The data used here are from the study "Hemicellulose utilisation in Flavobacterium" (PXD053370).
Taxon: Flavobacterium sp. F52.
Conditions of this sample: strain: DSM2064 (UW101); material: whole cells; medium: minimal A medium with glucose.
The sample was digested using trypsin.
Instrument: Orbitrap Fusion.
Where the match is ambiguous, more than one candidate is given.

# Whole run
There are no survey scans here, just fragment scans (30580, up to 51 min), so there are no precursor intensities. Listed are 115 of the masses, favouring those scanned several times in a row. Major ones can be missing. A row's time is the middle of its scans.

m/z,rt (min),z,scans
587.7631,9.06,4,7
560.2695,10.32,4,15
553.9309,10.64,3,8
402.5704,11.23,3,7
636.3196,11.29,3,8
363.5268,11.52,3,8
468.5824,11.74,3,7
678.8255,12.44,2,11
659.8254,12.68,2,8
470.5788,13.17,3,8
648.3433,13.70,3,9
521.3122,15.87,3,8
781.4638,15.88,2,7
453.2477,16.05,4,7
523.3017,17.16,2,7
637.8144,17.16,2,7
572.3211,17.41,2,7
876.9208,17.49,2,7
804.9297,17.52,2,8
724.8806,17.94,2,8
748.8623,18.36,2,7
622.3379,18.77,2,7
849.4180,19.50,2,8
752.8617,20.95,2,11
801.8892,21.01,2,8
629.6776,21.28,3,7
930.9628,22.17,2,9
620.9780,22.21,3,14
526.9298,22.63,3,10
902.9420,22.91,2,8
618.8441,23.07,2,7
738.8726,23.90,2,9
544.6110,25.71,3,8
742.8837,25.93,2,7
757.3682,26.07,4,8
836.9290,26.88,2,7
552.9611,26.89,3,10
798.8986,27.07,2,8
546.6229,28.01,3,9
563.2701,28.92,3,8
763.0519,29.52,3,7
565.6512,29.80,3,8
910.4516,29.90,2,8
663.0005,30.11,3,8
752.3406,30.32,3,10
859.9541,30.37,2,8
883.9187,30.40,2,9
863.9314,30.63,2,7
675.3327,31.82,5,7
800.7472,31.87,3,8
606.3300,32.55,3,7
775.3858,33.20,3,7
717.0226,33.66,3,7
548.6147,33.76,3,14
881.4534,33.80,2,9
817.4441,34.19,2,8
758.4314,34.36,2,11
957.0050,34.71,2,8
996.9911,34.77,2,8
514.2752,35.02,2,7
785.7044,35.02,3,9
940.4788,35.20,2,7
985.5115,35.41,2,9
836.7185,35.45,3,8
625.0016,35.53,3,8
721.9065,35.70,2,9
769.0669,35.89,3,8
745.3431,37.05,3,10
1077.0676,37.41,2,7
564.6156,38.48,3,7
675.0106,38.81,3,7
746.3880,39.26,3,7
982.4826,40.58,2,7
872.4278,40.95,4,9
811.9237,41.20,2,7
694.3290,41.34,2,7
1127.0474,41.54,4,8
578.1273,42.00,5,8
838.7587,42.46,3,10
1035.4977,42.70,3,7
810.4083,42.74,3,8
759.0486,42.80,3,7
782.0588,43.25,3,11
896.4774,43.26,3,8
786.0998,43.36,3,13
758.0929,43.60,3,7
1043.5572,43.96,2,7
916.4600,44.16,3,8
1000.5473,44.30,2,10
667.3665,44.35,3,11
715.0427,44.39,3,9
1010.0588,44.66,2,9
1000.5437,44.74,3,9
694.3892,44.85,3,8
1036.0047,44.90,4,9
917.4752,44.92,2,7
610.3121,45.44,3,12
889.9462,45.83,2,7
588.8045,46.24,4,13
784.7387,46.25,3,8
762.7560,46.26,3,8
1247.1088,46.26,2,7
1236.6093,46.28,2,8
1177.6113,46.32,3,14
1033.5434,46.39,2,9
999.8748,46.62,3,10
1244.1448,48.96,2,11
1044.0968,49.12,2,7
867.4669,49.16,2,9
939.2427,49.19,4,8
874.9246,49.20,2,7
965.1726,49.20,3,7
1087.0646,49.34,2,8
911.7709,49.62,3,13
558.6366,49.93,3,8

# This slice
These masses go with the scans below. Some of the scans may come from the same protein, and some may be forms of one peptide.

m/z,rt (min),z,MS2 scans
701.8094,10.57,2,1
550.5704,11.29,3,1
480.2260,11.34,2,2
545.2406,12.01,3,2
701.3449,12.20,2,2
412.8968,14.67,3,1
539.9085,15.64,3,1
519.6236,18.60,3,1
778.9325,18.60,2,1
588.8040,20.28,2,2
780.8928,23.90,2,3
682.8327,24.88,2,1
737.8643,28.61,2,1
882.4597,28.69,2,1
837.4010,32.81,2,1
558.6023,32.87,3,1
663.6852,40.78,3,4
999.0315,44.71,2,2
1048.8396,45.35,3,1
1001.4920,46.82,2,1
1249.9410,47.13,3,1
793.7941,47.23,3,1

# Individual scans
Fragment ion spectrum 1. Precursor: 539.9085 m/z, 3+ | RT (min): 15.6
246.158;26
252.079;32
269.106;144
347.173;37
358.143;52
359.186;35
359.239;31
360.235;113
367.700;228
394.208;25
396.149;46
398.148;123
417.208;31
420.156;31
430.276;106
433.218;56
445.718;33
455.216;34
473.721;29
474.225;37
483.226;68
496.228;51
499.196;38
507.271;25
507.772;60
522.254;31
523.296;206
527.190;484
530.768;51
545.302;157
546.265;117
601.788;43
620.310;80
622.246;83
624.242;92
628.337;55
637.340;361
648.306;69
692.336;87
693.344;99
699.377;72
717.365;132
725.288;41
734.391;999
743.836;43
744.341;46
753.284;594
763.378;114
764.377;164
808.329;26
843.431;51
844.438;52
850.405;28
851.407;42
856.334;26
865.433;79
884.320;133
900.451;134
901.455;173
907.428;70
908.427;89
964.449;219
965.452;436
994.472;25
What each peak is: y3 = 360.235, y4 = 523.296, y5 = 637.340, y6 = 734.391, y6++ = 367.700, y7 = 865.433, y7++ = 433.218, y8 = 994.472, y9++ = 546.265, y12++ = 743.836, y12+++ = 496.228, b2 = 269.106, b3 = 398.148, b4 = 527.190, b5 = 624.242, b6 = 753.284, b7 = 884.320, y5-NH3 = 620.310, y6-NH3 = 717.365, y6-NH3++ = 359.186, y10-H2O++ = 601.788, a4 = 499.196, a6 = 725.288, a7 = 856.334, PEM internal = 358.143, HEE internal = 396.149, y12++ M+1 = 744.341
First choice: MHEEPEMPNYGKR - 0.99
Protein: Methionine aminopeptidase (map, A0ABY0M3M3, Flavobacterium anhuiense)
Apparently also in the isolation window: IGGSAM(ox)DAIAR (2+), giving y3 = 359.239, y4 = 430.276, y5 = 545.302, y6 = 692.336, y7 = 763.378, y8 = 850.405, y9 = 907.428, y10 = 964.449

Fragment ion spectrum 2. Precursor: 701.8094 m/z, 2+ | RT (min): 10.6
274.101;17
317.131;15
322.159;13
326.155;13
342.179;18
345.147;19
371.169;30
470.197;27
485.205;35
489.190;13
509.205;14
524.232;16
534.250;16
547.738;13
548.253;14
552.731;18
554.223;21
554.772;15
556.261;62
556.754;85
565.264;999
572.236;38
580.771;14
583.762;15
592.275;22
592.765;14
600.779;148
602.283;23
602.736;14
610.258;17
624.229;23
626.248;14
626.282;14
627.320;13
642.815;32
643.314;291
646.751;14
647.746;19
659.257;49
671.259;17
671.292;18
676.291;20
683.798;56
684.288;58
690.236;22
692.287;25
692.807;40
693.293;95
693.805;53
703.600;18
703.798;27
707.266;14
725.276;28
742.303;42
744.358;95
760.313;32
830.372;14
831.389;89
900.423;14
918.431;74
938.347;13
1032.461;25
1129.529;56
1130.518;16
What each peak is: y5 = 643.314, y6 = 744.358, y7 = 831.389, y8 = 918.431, y9 = 1032.461, y10 = 1129.529, y10++ = 565.264, y11++ = 600.779, b3 = 274.101, b5 = 485.205, b6 = 572.236, b7 = 659.257, b8 = 760.313, y5-NH3 = 626.282, y8-H2O = 900.423, y10-H2O++ = 556.261, y10-NH3++ = 556.754, y11-NH3++ = 592.275, b6-H2O = 554.223, b8-H2O = 742.303, prec-H2O++ = 692.807, prec-NH3++ = 693.293
First choice: SDAPNSSTPNQER - 0.99

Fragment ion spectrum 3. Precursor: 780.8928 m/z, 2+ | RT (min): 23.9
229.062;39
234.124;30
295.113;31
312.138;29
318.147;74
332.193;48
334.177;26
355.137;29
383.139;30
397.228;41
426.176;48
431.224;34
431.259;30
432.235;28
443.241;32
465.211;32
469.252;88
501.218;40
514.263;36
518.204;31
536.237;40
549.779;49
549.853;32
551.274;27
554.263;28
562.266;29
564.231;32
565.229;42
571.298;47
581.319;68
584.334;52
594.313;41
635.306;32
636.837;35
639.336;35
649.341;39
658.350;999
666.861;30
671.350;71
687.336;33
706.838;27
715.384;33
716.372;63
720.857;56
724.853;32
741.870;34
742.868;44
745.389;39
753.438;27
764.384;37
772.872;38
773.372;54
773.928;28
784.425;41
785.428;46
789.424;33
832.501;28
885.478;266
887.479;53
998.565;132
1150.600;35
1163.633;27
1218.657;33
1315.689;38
What each peak is: y3 = 332.193, y4 = 469.252, y6 = 671.350, y7 = 784.425, y8 = 885.478, y8++ = 443.241, y9 = 998.565, y10++ = 581.319, y11 = 1218.657, y12 = 1315.689, y12++ = 658.350, y13++ = 715.384, y12-H2O++ = 649.341, b2-NH3 = 229.062, b4-NH3 = 383.139, PGY internal = 318.147, GYI internal = 334.177
First choice: MNPGYITLTTHNAK - 0.99

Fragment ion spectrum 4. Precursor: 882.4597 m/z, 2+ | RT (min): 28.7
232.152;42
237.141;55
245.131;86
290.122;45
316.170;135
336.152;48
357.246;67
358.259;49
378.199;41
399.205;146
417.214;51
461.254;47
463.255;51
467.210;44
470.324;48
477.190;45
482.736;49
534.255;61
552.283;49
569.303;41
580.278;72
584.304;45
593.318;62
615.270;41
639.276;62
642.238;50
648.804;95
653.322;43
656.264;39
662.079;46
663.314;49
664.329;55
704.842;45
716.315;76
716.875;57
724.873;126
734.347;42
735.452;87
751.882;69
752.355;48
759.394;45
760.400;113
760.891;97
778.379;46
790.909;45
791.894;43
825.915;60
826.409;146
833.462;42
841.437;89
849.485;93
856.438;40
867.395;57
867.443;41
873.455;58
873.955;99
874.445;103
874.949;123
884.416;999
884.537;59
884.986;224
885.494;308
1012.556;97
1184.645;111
What each peak is: y3 = 357.246, y7 = 735.452, y8 = 849.485, y9 = 1012.556, y11 = 1184.645, y13++ = 724.873, y14++ = 760.400, y15++ = 825.915, b2 = 245.131, b3 = 316.170, b4 = 417.214, b5 = 580.278, b7 = 752.355, b14++ = 760.891, y11-NH3++ = 584.304, b4-H2O = 399.205, b6-H2O = 663.314, b7-H2O = 734.347, b12-NH3++ = 639.276, b14-H2O++ = 751.882, a5 = 552.283, prec-H2O++ = 873.455, prec-NH3++ = 873.955, ATY internal = 336.152
First choice: IMATYTAYNGHAILPK - 0.99

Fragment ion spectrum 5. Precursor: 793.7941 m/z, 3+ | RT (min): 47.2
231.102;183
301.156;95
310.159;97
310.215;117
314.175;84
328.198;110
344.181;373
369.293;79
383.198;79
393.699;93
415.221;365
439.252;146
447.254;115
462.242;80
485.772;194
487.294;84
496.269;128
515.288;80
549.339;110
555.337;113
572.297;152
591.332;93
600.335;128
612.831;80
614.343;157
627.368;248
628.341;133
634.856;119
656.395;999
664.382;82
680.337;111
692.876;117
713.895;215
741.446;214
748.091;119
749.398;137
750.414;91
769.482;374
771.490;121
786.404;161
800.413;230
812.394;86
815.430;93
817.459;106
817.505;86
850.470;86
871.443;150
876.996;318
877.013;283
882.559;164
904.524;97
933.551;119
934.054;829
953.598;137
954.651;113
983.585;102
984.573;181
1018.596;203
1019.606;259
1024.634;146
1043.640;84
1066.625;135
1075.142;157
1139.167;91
What each peak is: y6 = 656.395, y7 = 769.482, y8 = 882.559, y9 = 953.598, y10 = 1024.634, y14++ = 741.446, y17++ = 877.013, y18++ = 933.551, y20++ = 1018.596, y21++ = 1075.142, b2 = 231.102, b3 = 344.181, b4 = 415.221, b6 = 627.368, b14++ = 713.895, b15++ = 749.398, y21-NH3++ = 1066.625, b5-H2O = 496.269, b12-H2O++ = 612.831, PLLD internal = 439.252
First choice: TEIAVLGDVKESLAALLPLLDAK - 0.99

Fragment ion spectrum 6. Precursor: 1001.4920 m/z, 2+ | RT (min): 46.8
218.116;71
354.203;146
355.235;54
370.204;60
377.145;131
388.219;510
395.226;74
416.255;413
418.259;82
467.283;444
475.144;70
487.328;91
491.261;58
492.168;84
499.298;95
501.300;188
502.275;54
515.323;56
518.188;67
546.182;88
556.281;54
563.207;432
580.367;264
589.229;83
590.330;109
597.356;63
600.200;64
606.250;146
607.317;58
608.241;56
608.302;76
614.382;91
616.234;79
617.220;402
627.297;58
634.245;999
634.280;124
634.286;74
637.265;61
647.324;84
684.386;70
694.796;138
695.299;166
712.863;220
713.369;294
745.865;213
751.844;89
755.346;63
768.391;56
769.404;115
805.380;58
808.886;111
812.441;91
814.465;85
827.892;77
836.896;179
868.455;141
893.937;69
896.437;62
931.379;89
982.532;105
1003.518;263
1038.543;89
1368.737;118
What each peak is: y2 = 218.116, y4 = 388.219, y5 = 501.300, y6 = 614.382, y8 = 814.465, y14 = 1368.737, b3 = 377.145, b4 = 492.168, b5 = 563.207, b6 = 634.245, b9 = 931.379, y6-NH3 = 597.356, b4-NH3 = 475.144, b5-NH3 = 546.182, b6-H2O = 616.234, b6-NH3 = 617.220, a6 = 606.250, ALIG internal = 355.235
First choice: DNFDAAPEAASVEALIGLAQ - 0.99

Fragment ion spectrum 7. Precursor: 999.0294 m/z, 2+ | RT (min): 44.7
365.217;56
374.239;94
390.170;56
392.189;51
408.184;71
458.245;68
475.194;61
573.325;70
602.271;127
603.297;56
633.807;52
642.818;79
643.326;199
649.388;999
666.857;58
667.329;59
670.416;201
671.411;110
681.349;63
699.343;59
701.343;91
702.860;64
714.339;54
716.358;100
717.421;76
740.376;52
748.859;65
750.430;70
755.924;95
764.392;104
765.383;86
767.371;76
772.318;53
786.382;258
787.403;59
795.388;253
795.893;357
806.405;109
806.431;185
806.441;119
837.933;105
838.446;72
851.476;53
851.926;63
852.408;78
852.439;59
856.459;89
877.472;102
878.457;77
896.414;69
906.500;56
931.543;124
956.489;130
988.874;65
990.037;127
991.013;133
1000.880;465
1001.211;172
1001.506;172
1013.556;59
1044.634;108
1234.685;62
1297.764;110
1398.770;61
What each peak is: y14++ = 856.459, b7 = 764.392, b8 = 877.472, prec-H2O++ = 990.037
First choice: EGVTTLYLDKLAEEFIR - 0.60 or none of these - 0.40
Protein: Methionine aminopeptidase (map, A0ABY0M3M3, Flavobacterium anhuiense), if the peptide is right

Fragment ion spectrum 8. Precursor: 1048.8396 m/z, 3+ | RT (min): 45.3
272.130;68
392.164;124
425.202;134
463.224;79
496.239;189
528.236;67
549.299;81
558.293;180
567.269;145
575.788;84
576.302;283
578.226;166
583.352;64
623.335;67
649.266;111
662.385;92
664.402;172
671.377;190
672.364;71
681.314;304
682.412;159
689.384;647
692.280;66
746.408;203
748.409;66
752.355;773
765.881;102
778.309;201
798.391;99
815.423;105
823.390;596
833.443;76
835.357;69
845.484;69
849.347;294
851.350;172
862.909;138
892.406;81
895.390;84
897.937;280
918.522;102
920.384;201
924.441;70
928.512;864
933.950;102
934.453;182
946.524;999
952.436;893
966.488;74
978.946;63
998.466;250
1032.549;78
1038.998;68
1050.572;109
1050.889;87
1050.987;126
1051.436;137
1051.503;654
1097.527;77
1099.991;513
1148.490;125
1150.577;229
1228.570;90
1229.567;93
What each peak is: y3 = 425.202, y4 = 496.239, y5 = 567.269, y6 = 681.314, y7 = 752.355, y8 = 823.390, y9 = 952.436, y10 = 1051.503, y11 = 1150.577, y11++ = 575.788, y21++ = 1099.991, y24++ = 1228.570, b4 = 463.224, b5 = 576.302, b6 = 689.384, b7 = 746.408, b8 = 833.443, b9 = 946.524, b5-H2O = 558.293, b6-H2O = 671.377, b8-H2O = 815.423, b9-H2O = 928.512, a9 = 918.522, PFM(ox) internal = 392.164, PFM(ox)GE internal = 578.226, PFM(ox)GEA internal = 649.266
First choice: YTPTLLGSIPFM(ox)GEAEAAEVVEAANAAYDK - 0.99

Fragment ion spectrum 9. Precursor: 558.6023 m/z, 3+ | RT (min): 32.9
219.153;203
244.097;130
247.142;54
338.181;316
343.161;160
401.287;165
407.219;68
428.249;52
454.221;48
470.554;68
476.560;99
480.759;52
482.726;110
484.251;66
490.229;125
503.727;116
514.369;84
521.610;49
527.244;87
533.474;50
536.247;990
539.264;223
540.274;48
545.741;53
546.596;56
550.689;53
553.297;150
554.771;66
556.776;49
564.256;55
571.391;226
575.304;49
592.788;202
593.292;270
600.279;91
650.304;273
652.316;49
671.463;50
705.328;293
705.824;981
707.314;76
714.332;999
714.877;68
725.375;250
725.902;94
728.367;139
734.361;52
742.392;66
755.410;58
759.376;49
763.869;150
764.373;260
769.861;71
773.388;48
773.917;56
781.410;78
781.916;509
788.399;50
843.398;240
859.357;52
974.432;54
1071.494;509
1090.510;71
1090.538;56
What each peak is: y2 = 338.181, y4 = 600.279, y5 = 728.367, y6 = 843.398, y7 = 974.432, y8 = 1071.494, y8++ = 536.247, y9++ = 592.788, y10++ = 650.304, y11++ = 714.332, y11+++ = 476.560, y12++ = 763.869, b2 = 247.142, b4 = 490.229, y8-H2O++ = 527.244, y11-H2O++ = 705.328, y11-NH3++ = 705.824, a2 = 219.153, VQD internal = 343.161, y9++ M+1 = 593.292, y12++ M+1 = 764.373
First choice: FVQDIPMDKFDYR - 0.99

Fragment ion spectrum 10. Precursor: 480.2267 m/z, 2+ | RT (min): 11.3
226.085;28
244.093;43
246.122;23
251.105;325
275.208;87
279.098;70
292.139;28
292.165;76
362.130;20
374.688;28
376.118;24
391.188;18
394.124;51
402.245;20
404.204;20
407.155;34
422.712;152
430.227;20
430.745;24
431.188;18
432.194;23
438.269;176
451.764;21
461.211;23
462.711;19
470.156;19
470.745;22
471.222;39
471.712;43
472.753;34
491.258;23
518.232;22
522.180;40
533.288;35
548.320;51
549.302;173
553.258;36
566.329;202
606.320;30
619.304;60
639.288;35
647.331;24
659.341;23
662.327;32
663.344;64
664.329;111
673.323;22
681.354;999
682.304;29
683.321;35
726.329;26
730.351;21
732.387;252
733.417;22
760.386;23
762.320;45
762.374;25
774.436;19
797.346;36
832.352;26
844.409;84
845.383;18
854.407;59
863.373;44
What each peak is: y2 = 275.208, y3 = 438.269, y4 = 566.329, y5 = 681.354, y6 = 844.409, y6++ = 422.712, b2 = 279.098, b3 = 394.124, b4 = 522.180, y4-H2O = 548.320, y4-NH3 = 549.302, y5-H2O = 663.344, y5-NH3 = 664.329, b3-H2O = 376.118, a2 = 251.105, prec-H2O++ = 471.222, prec-NH3++ = 471.712, DQ internal = 244.093, YK internal = 292.165, YDQ internal = 407.155
First choice: DYDQYKK - 0.99

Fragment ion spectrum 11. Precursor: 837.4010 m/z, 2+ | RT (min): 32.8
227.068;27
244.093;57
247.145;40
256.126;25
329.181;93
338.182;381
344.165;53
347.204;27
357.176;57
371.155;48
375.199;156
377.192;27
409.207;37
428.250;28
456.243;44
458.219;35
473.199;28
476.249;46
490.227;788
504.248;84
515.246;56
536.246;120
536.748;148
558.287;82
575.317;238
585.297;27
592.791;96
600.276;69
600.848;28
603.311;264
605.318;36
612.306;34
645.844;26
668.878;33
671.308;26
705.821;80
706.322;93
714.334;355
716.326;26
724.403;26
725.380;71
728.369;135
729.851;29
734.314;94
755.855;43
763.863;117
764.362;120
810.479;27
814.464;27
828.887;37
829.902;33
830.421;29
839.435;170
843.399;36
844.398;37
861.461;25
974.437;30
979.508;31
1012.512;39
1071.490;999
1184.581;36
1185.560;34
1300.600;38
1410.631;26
The same neutral mass as scan 9, in a different charge state and at about the same time. Shared peaks include that scan's y5, y6, y7, y8, y8++, y9++, y11++ and y12++.
What each peak is: y2 = 338.182, y4 = 600.276, y5 = 728.369, y6 = 843.399, y7 = 974.437, y8 = 1071.490, y8++ = 536.246, y9 = 1184.581, y9++ = 592.791, y11++ = 714.334, y12++ = 763.863, b2 = 247.145, b3 = 375.199, b4 = 490.227, b5 = 603.311, y11-NH3 = 1410.631, y11-NH3++ = 705.821, b4-NH3 = 473.199, b5-H2O = 585.297, a3 = 347.204, a5 = 575.317, prec-NH3++ = 828.887, QD internal = 244.093, QDI internal = 357.176, VQDI internal = 456.243, PMDKFD internal = 734.314, y8++ M+1 = 536.748, y11-NH3++ M+1 = 706.322, y12++ M+1 = 764.362, y6 M+1 = 844.398
First choice: FVQDIPMDKFDYR - 0.99

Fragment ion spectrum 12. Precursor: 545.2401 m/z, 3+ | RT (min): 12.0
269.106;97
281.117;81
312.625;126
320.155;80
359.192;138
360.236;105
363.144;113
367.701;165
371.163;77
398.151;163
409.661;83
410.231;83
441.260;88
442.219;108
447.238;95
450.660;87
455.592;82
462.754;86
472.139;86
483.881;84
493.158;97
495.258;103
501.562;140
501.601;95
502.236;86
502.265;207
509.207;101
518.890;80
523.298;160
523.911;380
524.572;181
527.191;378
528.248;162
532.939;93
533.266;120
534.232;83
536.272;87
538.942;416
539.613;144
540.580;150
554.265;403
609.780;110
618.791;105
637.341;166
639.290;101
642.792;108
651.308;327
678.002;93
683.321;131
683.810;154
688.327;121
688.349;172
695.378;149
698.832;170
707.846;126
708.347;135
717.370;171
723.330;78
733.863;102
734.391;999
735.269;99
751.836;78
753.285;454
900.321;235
Relative to scan 1, the neutral mass is about 15.99 Da heavier. Shared peaks include scan 1's b3, b4, b6, y3, y4, y5, y6 and y6++. Shifted by that mass, divided by the ion's charge: that scan's b7 to 900.321, y9++ to 554.265, y12++ to 751.836, y12+++ to 501.562.
What each peak is: y3 = 360.236, y4 = 523.298, y5 = 637.341, y6 = 734.391, y6++ = 367.701, y9++ = 554.265, y10++ = 618.791, y12++ = 751.836, y12+++ = 501.562, b2 = 269.106, b3 = 398.151, b4 = 527.191, b5++ = 312.625, b6 = 753.285, b7 = 900.321, b7++ = 450.660, y6-NH3 = 717.370, y10-H2O++ = 609.780, b6-H2O = 735.269, prec-CH4SO+++ = 523.911
First choice: MHEEPEM(ox)PNYGKR - 0.99
Protein: Methionine aminopeptidase (map, A0ABY0M3M3, Flavobacterium anhuiense)

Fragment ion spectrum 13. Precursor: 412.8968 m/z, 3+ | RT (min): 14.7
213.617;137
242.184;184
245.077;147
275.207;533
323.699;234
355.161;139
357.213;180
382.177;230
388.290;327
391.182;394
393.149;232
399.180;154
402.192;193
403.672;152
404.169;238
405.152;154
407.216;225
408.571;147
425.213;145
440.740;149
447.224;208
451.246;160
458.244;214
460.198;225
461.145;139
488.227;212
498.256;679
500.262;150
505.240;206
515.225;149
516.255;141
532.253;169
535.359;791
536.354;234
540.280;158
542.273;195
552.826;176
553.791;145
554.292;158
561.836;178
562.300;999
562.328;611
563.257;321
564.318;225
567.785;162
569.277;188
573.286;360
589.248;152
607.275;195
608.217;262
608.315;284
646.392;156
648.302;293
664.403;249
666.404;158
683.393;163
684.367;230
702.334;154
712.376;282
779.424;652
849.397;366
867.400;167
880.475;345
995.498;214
What each peak is: y2 = 275.207, y3 = 388.290, y4 = 535.359, y5 = 664.403, y6 = 779.424, y7 = 880.475, y7++ = 440.740, y8 = 995.498, y8++ = 498.256, y9++ = 562.300, b2 = 242.184, b3 = 357.213, b5 = 573.286, b6 = 702.334, b7 = 849.397, y5-H2O = 646.392, y5-H2O++ = 323.699, y9-NH3++ = 553.791, DE internal = 245.077, y9-NH3++ M+1 = 554.292
First choice: IKDTDEFIKK - 0.99

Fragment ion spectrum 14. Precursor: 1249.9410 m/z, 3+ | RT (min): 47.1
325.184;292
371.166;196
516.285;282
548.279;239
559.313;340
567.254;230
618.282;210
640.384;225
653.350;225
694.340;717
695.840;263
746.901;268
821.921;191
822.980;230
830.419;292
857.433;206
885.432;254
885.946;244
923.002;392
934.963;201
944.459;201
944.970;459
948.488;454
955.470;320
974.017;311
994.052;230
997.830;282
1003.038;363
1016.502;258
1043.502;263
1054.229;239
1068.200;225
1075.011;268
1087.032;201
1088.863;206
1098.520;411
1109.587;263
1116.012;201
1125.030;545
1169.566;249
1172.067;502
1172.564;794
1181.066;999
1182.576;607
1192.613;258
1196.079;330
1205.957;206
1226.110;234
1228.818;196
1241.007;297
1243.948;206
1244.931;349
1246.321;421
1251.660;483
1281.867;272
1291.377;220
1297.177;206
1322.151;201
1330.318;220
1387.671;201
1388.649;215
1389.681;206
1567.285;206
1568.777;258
What each peak is: y11 = 1387.671, y11++ = 694.340, y19++ = 1098.520, b20++ = 944.459, b25++ = 1181.066, b25-H2O++ = 1172.067, b25-H2O++ M+1 = 1172.564
First choice: GMGGIEASVTSAAGHLLSFTGSDTIPAIDFLEEYYK - 0.60 or none of these - 0.40

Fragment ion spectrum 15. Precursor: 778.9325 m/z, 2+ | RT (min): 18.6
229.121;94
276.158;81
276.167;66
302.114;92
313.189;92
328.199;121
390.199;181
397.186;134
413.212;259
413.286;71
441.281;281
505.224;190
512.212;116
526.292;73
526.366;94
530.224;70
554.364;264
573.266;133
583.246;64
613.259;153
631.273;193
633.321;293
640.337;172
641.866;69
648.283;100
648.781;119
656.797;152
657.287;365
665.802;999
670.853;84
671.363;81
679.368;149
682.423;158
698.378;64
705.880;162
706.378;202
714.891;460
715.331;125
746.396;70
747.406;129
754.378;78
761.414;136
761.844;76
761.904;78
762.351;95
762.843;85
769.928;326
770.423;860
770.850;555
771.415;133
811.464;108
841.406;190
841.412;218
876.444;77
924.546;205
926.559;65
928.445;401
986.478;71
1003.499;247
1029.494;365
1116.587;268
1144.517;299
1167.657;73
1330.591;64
What each peak is: y2 = 276.158, y3 = 390.199, y4 = 505.224, y5 = 633.321, y6 = 746.396, y8 = 1003.499, y9 = 1116.587, y11++ = 679.368, y12++ = 714.891, b3 = 328.199, b4 = 441.281, b5 = 554.364, b6 = 682.423, b7 = 811.464, b8 = 924.546, b10 = 1167.657, b12++ = 705.880, y8-NH3 = 986.478, y11-NH3++ = 670.853, y12-NH3++ = 706.378, a4 = 413.286, prec-H2O++ = 769.928, prec-NH3++ = 770.423, AQI internal = 313.189
First choice: KAQILQEIKDNEK - 0.99
Apparently also in the isolation window: EVWDTSSNNLHEK (2+), giving y3 = 413.212, b4 = 530.224, b5 = 631.273, y5 = 640.337, y6 = 754.378, y7 = 841.412, y8 = 928.445, y9 = 1029.494, y10 = 1144.517, y11 = 1330.591

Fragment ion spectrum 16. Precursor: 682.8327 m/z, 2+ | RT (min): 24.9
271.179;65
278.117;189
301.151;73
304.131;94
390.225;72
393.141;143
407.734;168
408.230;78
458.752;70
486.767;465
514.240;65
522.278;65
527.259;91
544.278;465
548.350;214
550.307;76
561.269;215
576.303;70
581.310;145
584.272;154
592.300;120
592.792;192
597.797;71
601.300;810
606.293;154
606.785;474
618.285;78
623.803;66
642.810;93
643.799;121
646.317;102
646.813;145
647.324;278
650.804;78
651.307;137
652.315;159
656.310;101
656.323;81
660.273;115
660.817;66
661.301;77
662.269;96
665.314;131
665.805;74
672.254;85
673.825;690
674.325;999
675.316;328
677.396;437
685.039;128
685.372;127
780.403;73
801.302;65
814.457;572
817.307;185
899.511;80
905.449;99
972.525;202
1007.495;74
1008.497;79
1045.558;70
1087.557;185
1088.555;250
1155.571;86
What each peak is: y4 = 548.350, y5 = 677.396, y6 = 814.457, y6++ = 407.734, y8 = 972.525, y8++ = 486.767, y9 = 1087.557, y9++ = 544.278, y10++ = 601.300, b2 = 278.117, b3 = 393.141, b7 = 817.307, y2-NH3 = 271.179, y10-H2O++ = 592.300, y10-NH3++ = 592.792, prec-H2O++ = 673.825, prec-NH3++ = 674.325, HEFI internal = 527.259, y9 M+1 = 1088.555
First choice: YNDGTHEFILR - 0.99

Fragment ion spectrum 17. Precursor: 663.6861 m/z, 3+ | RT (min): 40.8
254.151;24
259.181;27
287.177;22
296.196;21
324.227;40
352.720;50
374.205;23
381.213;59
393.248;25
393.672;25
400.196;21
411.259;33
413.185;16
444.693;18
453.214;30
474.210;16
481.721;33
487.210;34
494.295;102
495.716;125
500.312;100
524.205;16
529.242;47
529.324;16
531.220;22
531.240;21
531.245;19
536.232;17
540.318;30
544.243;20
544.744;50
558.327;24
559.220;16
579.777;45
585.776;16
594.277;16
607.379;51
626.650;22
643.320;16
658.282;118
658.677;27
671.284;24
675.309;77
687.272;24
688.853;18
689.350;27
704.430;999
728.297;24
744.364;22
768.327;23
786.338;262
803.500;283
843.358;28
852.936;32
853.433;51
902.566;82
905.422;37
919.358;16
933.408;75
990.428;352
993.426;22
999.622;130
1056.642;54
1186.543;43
What each peak is: y3 = 381.213, y4 = 494.295, y5 = 607.379, y6 = 704.430, y6++ = 352.720, y7 = 803.500, y8 = 902.566, y9 = 999.622, y9++ = 500.312, y10 = 1056.642, b3 = 400.196, b4 = 529.242, b5 = 658.282, b6 = 786.338, b6++ = 393.672, b7 = 933.408, b8 = 990.428, b8++ = 495.716, b9++ = 544.243, b10 = 1186.543, b11++ = 643.320, y7-H2O++ = 393.248, b6-H2O = 768.327, b8-NH3++ = 487.210, GPV internal = 254.151, PVV internal = 296.196, PII internal = 324.227, PIIS internal = 411.259, HEEQ internal = 524.205, PIISF internal = 558.327
First choice: VYHEEQFGPVVPIISFK - 0.99

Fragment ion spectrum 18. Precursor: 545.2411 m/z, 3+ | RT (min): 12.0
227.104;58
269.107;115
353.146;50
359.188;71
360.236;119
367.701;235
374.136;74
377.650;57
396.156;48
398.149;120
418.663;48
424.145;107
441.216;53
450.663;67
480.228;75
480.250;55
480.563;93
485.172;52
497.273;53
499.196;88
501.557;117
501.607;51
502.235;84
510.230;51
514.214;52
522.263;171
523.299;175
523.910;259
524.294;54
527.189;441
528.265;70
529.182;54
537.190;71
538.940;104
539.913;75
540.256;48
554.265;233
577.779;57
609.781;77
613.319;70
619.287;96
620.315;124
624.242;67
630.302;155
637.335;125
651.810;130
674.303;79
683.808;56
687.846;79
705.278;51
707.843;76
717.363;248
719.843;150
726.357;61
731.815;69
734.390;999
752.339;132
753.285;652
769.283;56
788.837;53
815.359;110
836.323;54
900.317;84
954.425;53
The same precursor as scan 12 and at about the same time. Shared peaks include scan 12's b7++, y3, y4, y5, y6, y6++, y9++ and y12+++.
What each peak is: y3 = 360.236, y4 = 523.299, y5 = 637.335, y6 = 734.390, y6++ = 367.701, y7++ = 441.216, y9++ = 554.265, y12+++ = 501.557, b2 = 269.107, b3 = 398.149, b4 = 527.189, b5 = 624.242, b6 = 753.285, b7 = 900.317, b7++ = 450.663, b8++ = 499.196, y5-NH3 = 620.315, y6-NH3 = 717.363, y6-NH3++ = 359.188, y9-CH4SO++ = 522.263, y10-H2O++ = 609.781, y11-H2O++ = 674.303, b7-CH4SO = 836.323, prec-CH4SO+++ = 523.910, EP internal = 227.104, PEM(ox) internal = 374.136
First choice: MHEEPEM(ox)PNYGKR - 0.99
Protein: Methionine aminopeptidase (map, A0ABY0M3M3, Flavobacterium anhuiense)

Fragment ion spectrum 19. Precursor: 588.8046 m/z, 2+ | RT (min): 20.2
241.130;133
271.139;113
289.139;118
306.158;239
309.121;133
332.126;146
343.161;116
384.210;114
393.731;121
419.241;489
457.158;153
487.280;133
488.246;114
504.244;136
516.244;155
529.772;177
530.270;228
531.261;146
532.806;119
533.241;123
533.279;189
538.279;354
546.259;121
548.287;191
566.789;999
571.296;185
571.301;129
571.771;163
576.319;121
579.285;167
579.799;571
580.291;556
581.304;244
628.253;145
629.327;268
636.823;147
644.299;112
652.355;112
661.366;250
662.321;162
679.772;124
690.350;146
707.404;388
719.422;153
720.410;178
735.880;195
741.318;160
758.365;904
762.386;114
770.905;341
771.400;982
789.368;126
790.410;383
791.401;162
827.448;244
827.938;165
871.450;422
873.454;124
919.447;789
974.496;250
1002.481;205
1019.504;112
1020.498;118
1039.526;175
What each peak is: y2 = 306.158, y3 = 419.241, y4 = 548.287, y5 = 661.366, y6 = 790.410, y7 = 919.447, y8++ = 538.279, b4 = 516.244, b5 = 629.327, b6 = 758.365, b7 = 871.450, b8 = 1002.481, y4-H2O = 530.270, y4-NH3 = 531.261, y8-NH3++ = 529.772, b2-NH3 = 241.130, a4 = 488.246, a8 = 974.496, prec-H2O++ = 579.799, prec-NH3++ = 580.291
First choice: TREEIELMR - 0.99
Protein: Methionine aminopeptidase (map, A0ABY0M3M3, Flavobacterium anhuiense)

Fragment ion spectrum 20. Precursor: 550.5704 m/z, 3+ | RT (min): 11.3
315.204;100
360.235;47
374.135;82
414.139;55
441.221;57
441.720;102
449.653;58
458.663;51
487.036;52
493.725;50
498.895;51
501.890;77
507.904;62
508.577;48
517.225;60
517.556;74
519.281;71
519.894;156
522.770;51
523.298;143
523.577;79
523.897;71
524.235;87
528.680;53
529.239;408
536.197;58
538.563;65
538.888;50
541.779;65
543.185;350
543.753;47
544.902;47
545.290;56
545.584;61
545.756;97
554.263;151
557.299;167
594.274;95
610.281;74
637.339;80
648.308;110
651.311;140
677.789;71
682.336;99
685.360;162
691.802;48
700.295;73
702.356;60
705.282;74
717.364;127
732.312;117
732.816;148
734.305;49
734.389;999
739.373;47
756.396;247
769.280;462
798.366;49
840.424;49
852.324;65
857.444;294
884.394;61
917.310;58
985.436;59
Relative to scan 18, the neutral mass is about 15.99 Da heavier. Shared peaks include scan 18's y3, y4, y5, y6, y7++ and y9++. Shifted by that mass, divided by the ion's charge: scan 18's b3 to 414.139, b4 to 543.185, b6 to 769.280, b7++ to 458.663.
What each peak is: y3 = 360.235, y4 = 523.298, y5 = 637.339, y6 = 734.389, y7++ = 441.221, y9++ = 554.263, b3 = 414.139, b4 = 543.185, b6 = 769.280, b7++ = 458.663, y6-NH3 = 717.364, y9-NH3++ = 545.756, y10-NH3++ = 610.281, b6-CH4SO = 705.282, b7-H2O++ = 449.653, prec-CH4SO+++ = 529.239, prec-NH3+++ = 544.902, PEM(ox) internal = 374.135
First choice: M(ox)HEEPEM(ox)PNYGKR - 0.99
Protein: Methionine aminopeptidase (map, A0ABY0M3M3, Flavobacterium anhuiense)
Apparently also in the isolation window: EITAQNQPAK (2+), giving y3 = 315.204, y5 = 557.299, y6 = 685.360, y7 = 756.396, y8 = 857.444

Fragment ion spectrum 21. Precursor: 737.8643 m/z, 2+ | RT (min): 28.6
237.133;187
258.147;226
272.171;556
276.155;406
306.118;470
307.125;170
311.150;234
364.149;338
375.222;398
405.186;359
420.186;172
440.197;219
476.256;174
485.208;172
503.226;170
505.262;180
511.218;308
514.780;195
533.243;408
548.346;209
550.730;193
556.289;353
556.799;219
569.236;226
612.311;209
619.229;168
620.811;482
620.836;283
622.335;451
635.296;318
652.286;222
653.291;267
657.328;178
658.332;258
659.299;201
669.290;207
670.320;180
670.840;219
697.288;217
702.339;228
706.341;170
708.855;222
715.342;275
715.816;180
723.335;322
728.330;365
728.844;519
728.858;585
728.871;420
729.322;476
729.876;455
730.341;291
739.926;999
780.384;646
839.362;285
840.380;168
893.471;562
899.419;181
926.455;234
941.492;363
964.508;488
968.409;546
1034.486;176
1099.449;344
What each peak is: y5 = 652.286, y6 = 780.384, y7 = 893.471, y8 = 964.508, y9++ = 556.289, y10++ = 620.811, y11++ = 702.339, b3 = 364.149, b4 = 511.218, y10-NH3++ = 612.311, prec-H2O++ = 728.858
First choice: AYEFALKDENFK - 0.99

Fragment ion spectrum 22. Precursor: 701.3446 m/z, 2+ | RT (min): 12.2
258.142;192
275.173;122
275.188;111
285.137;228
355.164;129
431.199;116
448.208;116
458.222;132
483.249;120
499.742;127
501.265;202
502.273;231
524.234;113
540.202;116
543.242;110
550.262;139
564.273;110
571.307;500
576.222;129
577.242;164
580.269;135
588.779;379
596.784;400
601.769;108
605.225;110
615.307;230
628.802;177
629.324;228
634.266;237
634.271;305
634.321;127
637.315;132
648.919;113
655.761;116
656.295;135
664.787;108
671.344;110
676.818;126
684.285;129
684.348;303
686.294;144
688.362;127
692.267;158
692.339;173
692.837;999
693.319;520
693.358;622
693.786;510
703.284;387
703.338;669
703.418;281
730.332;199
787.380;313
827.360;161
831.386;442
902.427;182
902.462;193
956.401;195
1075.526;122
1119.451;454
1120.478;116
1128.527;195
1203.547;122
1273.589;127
What each peak is: y2 = 275.173, y4 = 501.265, y5 = 615.307, y6 = 730.332, y7 = 831.386, y11 = 1273.589, b4 = 458.222, b5 = 571.307, b7 = 787.380, b9++ = 499.742, y2-NH3 = 258.142, y4-H2O = 483.249, prec-H2O++ = 692.339, prec-NH3++ = 692.837
First choice: KAEELTDNPEQK - 0.99
Protein: Nicotinate-nucleotide--dimethylbenzimidazole phosphoribosyltransferase (cobT, A0AAC9GIH5, Flavobacterium anhuiense)
Apparently also in the isolation window: HFYEGNPC(cam)SHR (2+), giving b4 = 577.242, y5 = 656.295, y7 = 827.360, y8 = 956.401

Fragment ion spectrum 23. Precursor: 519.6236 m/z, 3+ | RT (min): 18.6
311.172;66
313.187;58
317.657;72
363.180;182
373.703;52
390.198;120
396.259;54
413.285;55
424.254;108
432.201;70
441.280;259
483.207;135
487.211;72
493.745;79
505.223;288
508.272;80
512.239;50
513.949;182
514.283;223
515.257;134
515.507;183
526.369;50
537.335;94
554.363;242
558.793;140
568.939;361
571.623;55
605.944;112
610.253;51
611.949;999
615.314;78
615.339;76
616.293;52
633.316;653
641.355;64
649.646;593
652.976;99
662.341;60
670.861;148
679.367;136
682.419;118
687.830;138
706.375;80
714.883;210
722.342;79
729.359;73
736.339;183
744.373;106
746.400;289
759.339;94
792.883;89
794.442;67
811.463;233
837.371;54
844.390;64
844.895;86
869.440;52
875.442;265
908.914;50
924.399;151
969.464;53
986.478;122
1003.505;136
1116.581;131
The same neutral mass as scan 15, in a different charge state and at about the same time. The peaks in common include that scan's y3, y4, y5, y6, y8, y9, y11++ and y12++.
What each peak is: y3 = 390.198, y4 = 505.223, y5 = 633.316, y6 = 746.400, y6++ = 373.703, y7 = 875.442, y8 = 1003.505, y9 = 1116.581, y9++ = 558.793, y10++ = 615.339, y11++ = 679.367, y12++ = 714.883, b4 = 441.280, b5 = 554.363, b6 = 682.419, b7 = 811.463, b11++ = 641.355, y4-H2O = 487.211, y5-NH3 = 616.293, y8-NH3 = 986.478, y8-NH3++ = 493.745, y12-NH3++ = 706.375, b3-NH3 = 311.172, b4-NH3 = 424.254, b5-NH3 = 537.335, b7-NH3 = 794.442, a4 = 413.285, a5 = 526.369, prec-NH3+++ = 513.949, AQI internal = 313.187, prec-NH3+++ M+1 = 514.283
First choice: KAQILQEIKDNEK - 0.99

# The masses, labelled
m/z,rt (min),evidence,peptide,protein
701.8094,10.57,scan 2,SDAPNSSTPNQER,-
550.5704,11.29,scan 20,M(ox)HEEPEM(ox)PNYGKR,map
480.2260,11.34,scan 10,DYDQYKK,-
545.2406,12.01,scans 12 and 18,MHEEPEM(ox)PNYGKR,map
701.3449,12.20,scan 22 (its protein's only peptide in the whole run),KAEELTDNPEQK,cobT (rests on one peptide)
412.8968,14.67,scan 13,IKDTDEFIKK,-
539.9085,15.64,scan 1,MHEEPEMPNYGKR,map
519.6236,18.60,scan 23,KAQILQEIKDNEK,-
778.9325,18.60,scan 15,KAQILQEIKDNEK,-
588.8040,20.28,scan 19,TREEIELMR,map
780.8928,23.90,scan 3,MNPGYITLTTHNAK,-
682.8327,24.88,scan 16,YNDGTHEFILR,-
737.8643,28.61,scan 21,AYEFALKDENFK,-
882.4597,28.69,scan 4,IMATYTAYNGHAILPK,-
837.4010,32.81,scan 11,FVQDIPMDKFDYR,-
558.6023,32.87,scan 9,FVQDIPMDKFDYR,-
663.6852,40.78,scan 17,VYHEEQFGPVVPIISFK,-
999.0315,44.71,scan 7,EGVTTLYLDKLAEEFIR (uncertain),"map, if the peptide is right"
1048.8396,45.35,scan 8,YTPTLLGSIPFM(ox)GEAEAAEVVEAANAAYDK,-
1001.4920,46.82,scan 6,DNFDAAPEAASVEALIGLAQ,-
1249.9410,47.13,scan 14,GMGGIEASVTSAAGHLLSFTGSDTIPAIDFLEEYYK (uncertain),-
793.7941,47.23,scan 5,TEIAVLGDVKESLAALLPLLDAK,-

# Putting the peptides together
- Scans 1, 12, 18, 19 and 20: 2 peptides of Methionine aminopeptidase (map, A0ABY0M3M3, Flavobacterium anhuiense). These scans cover residues 14-22 and 182-194 of its 280 residues. Scan 7 may belong here too.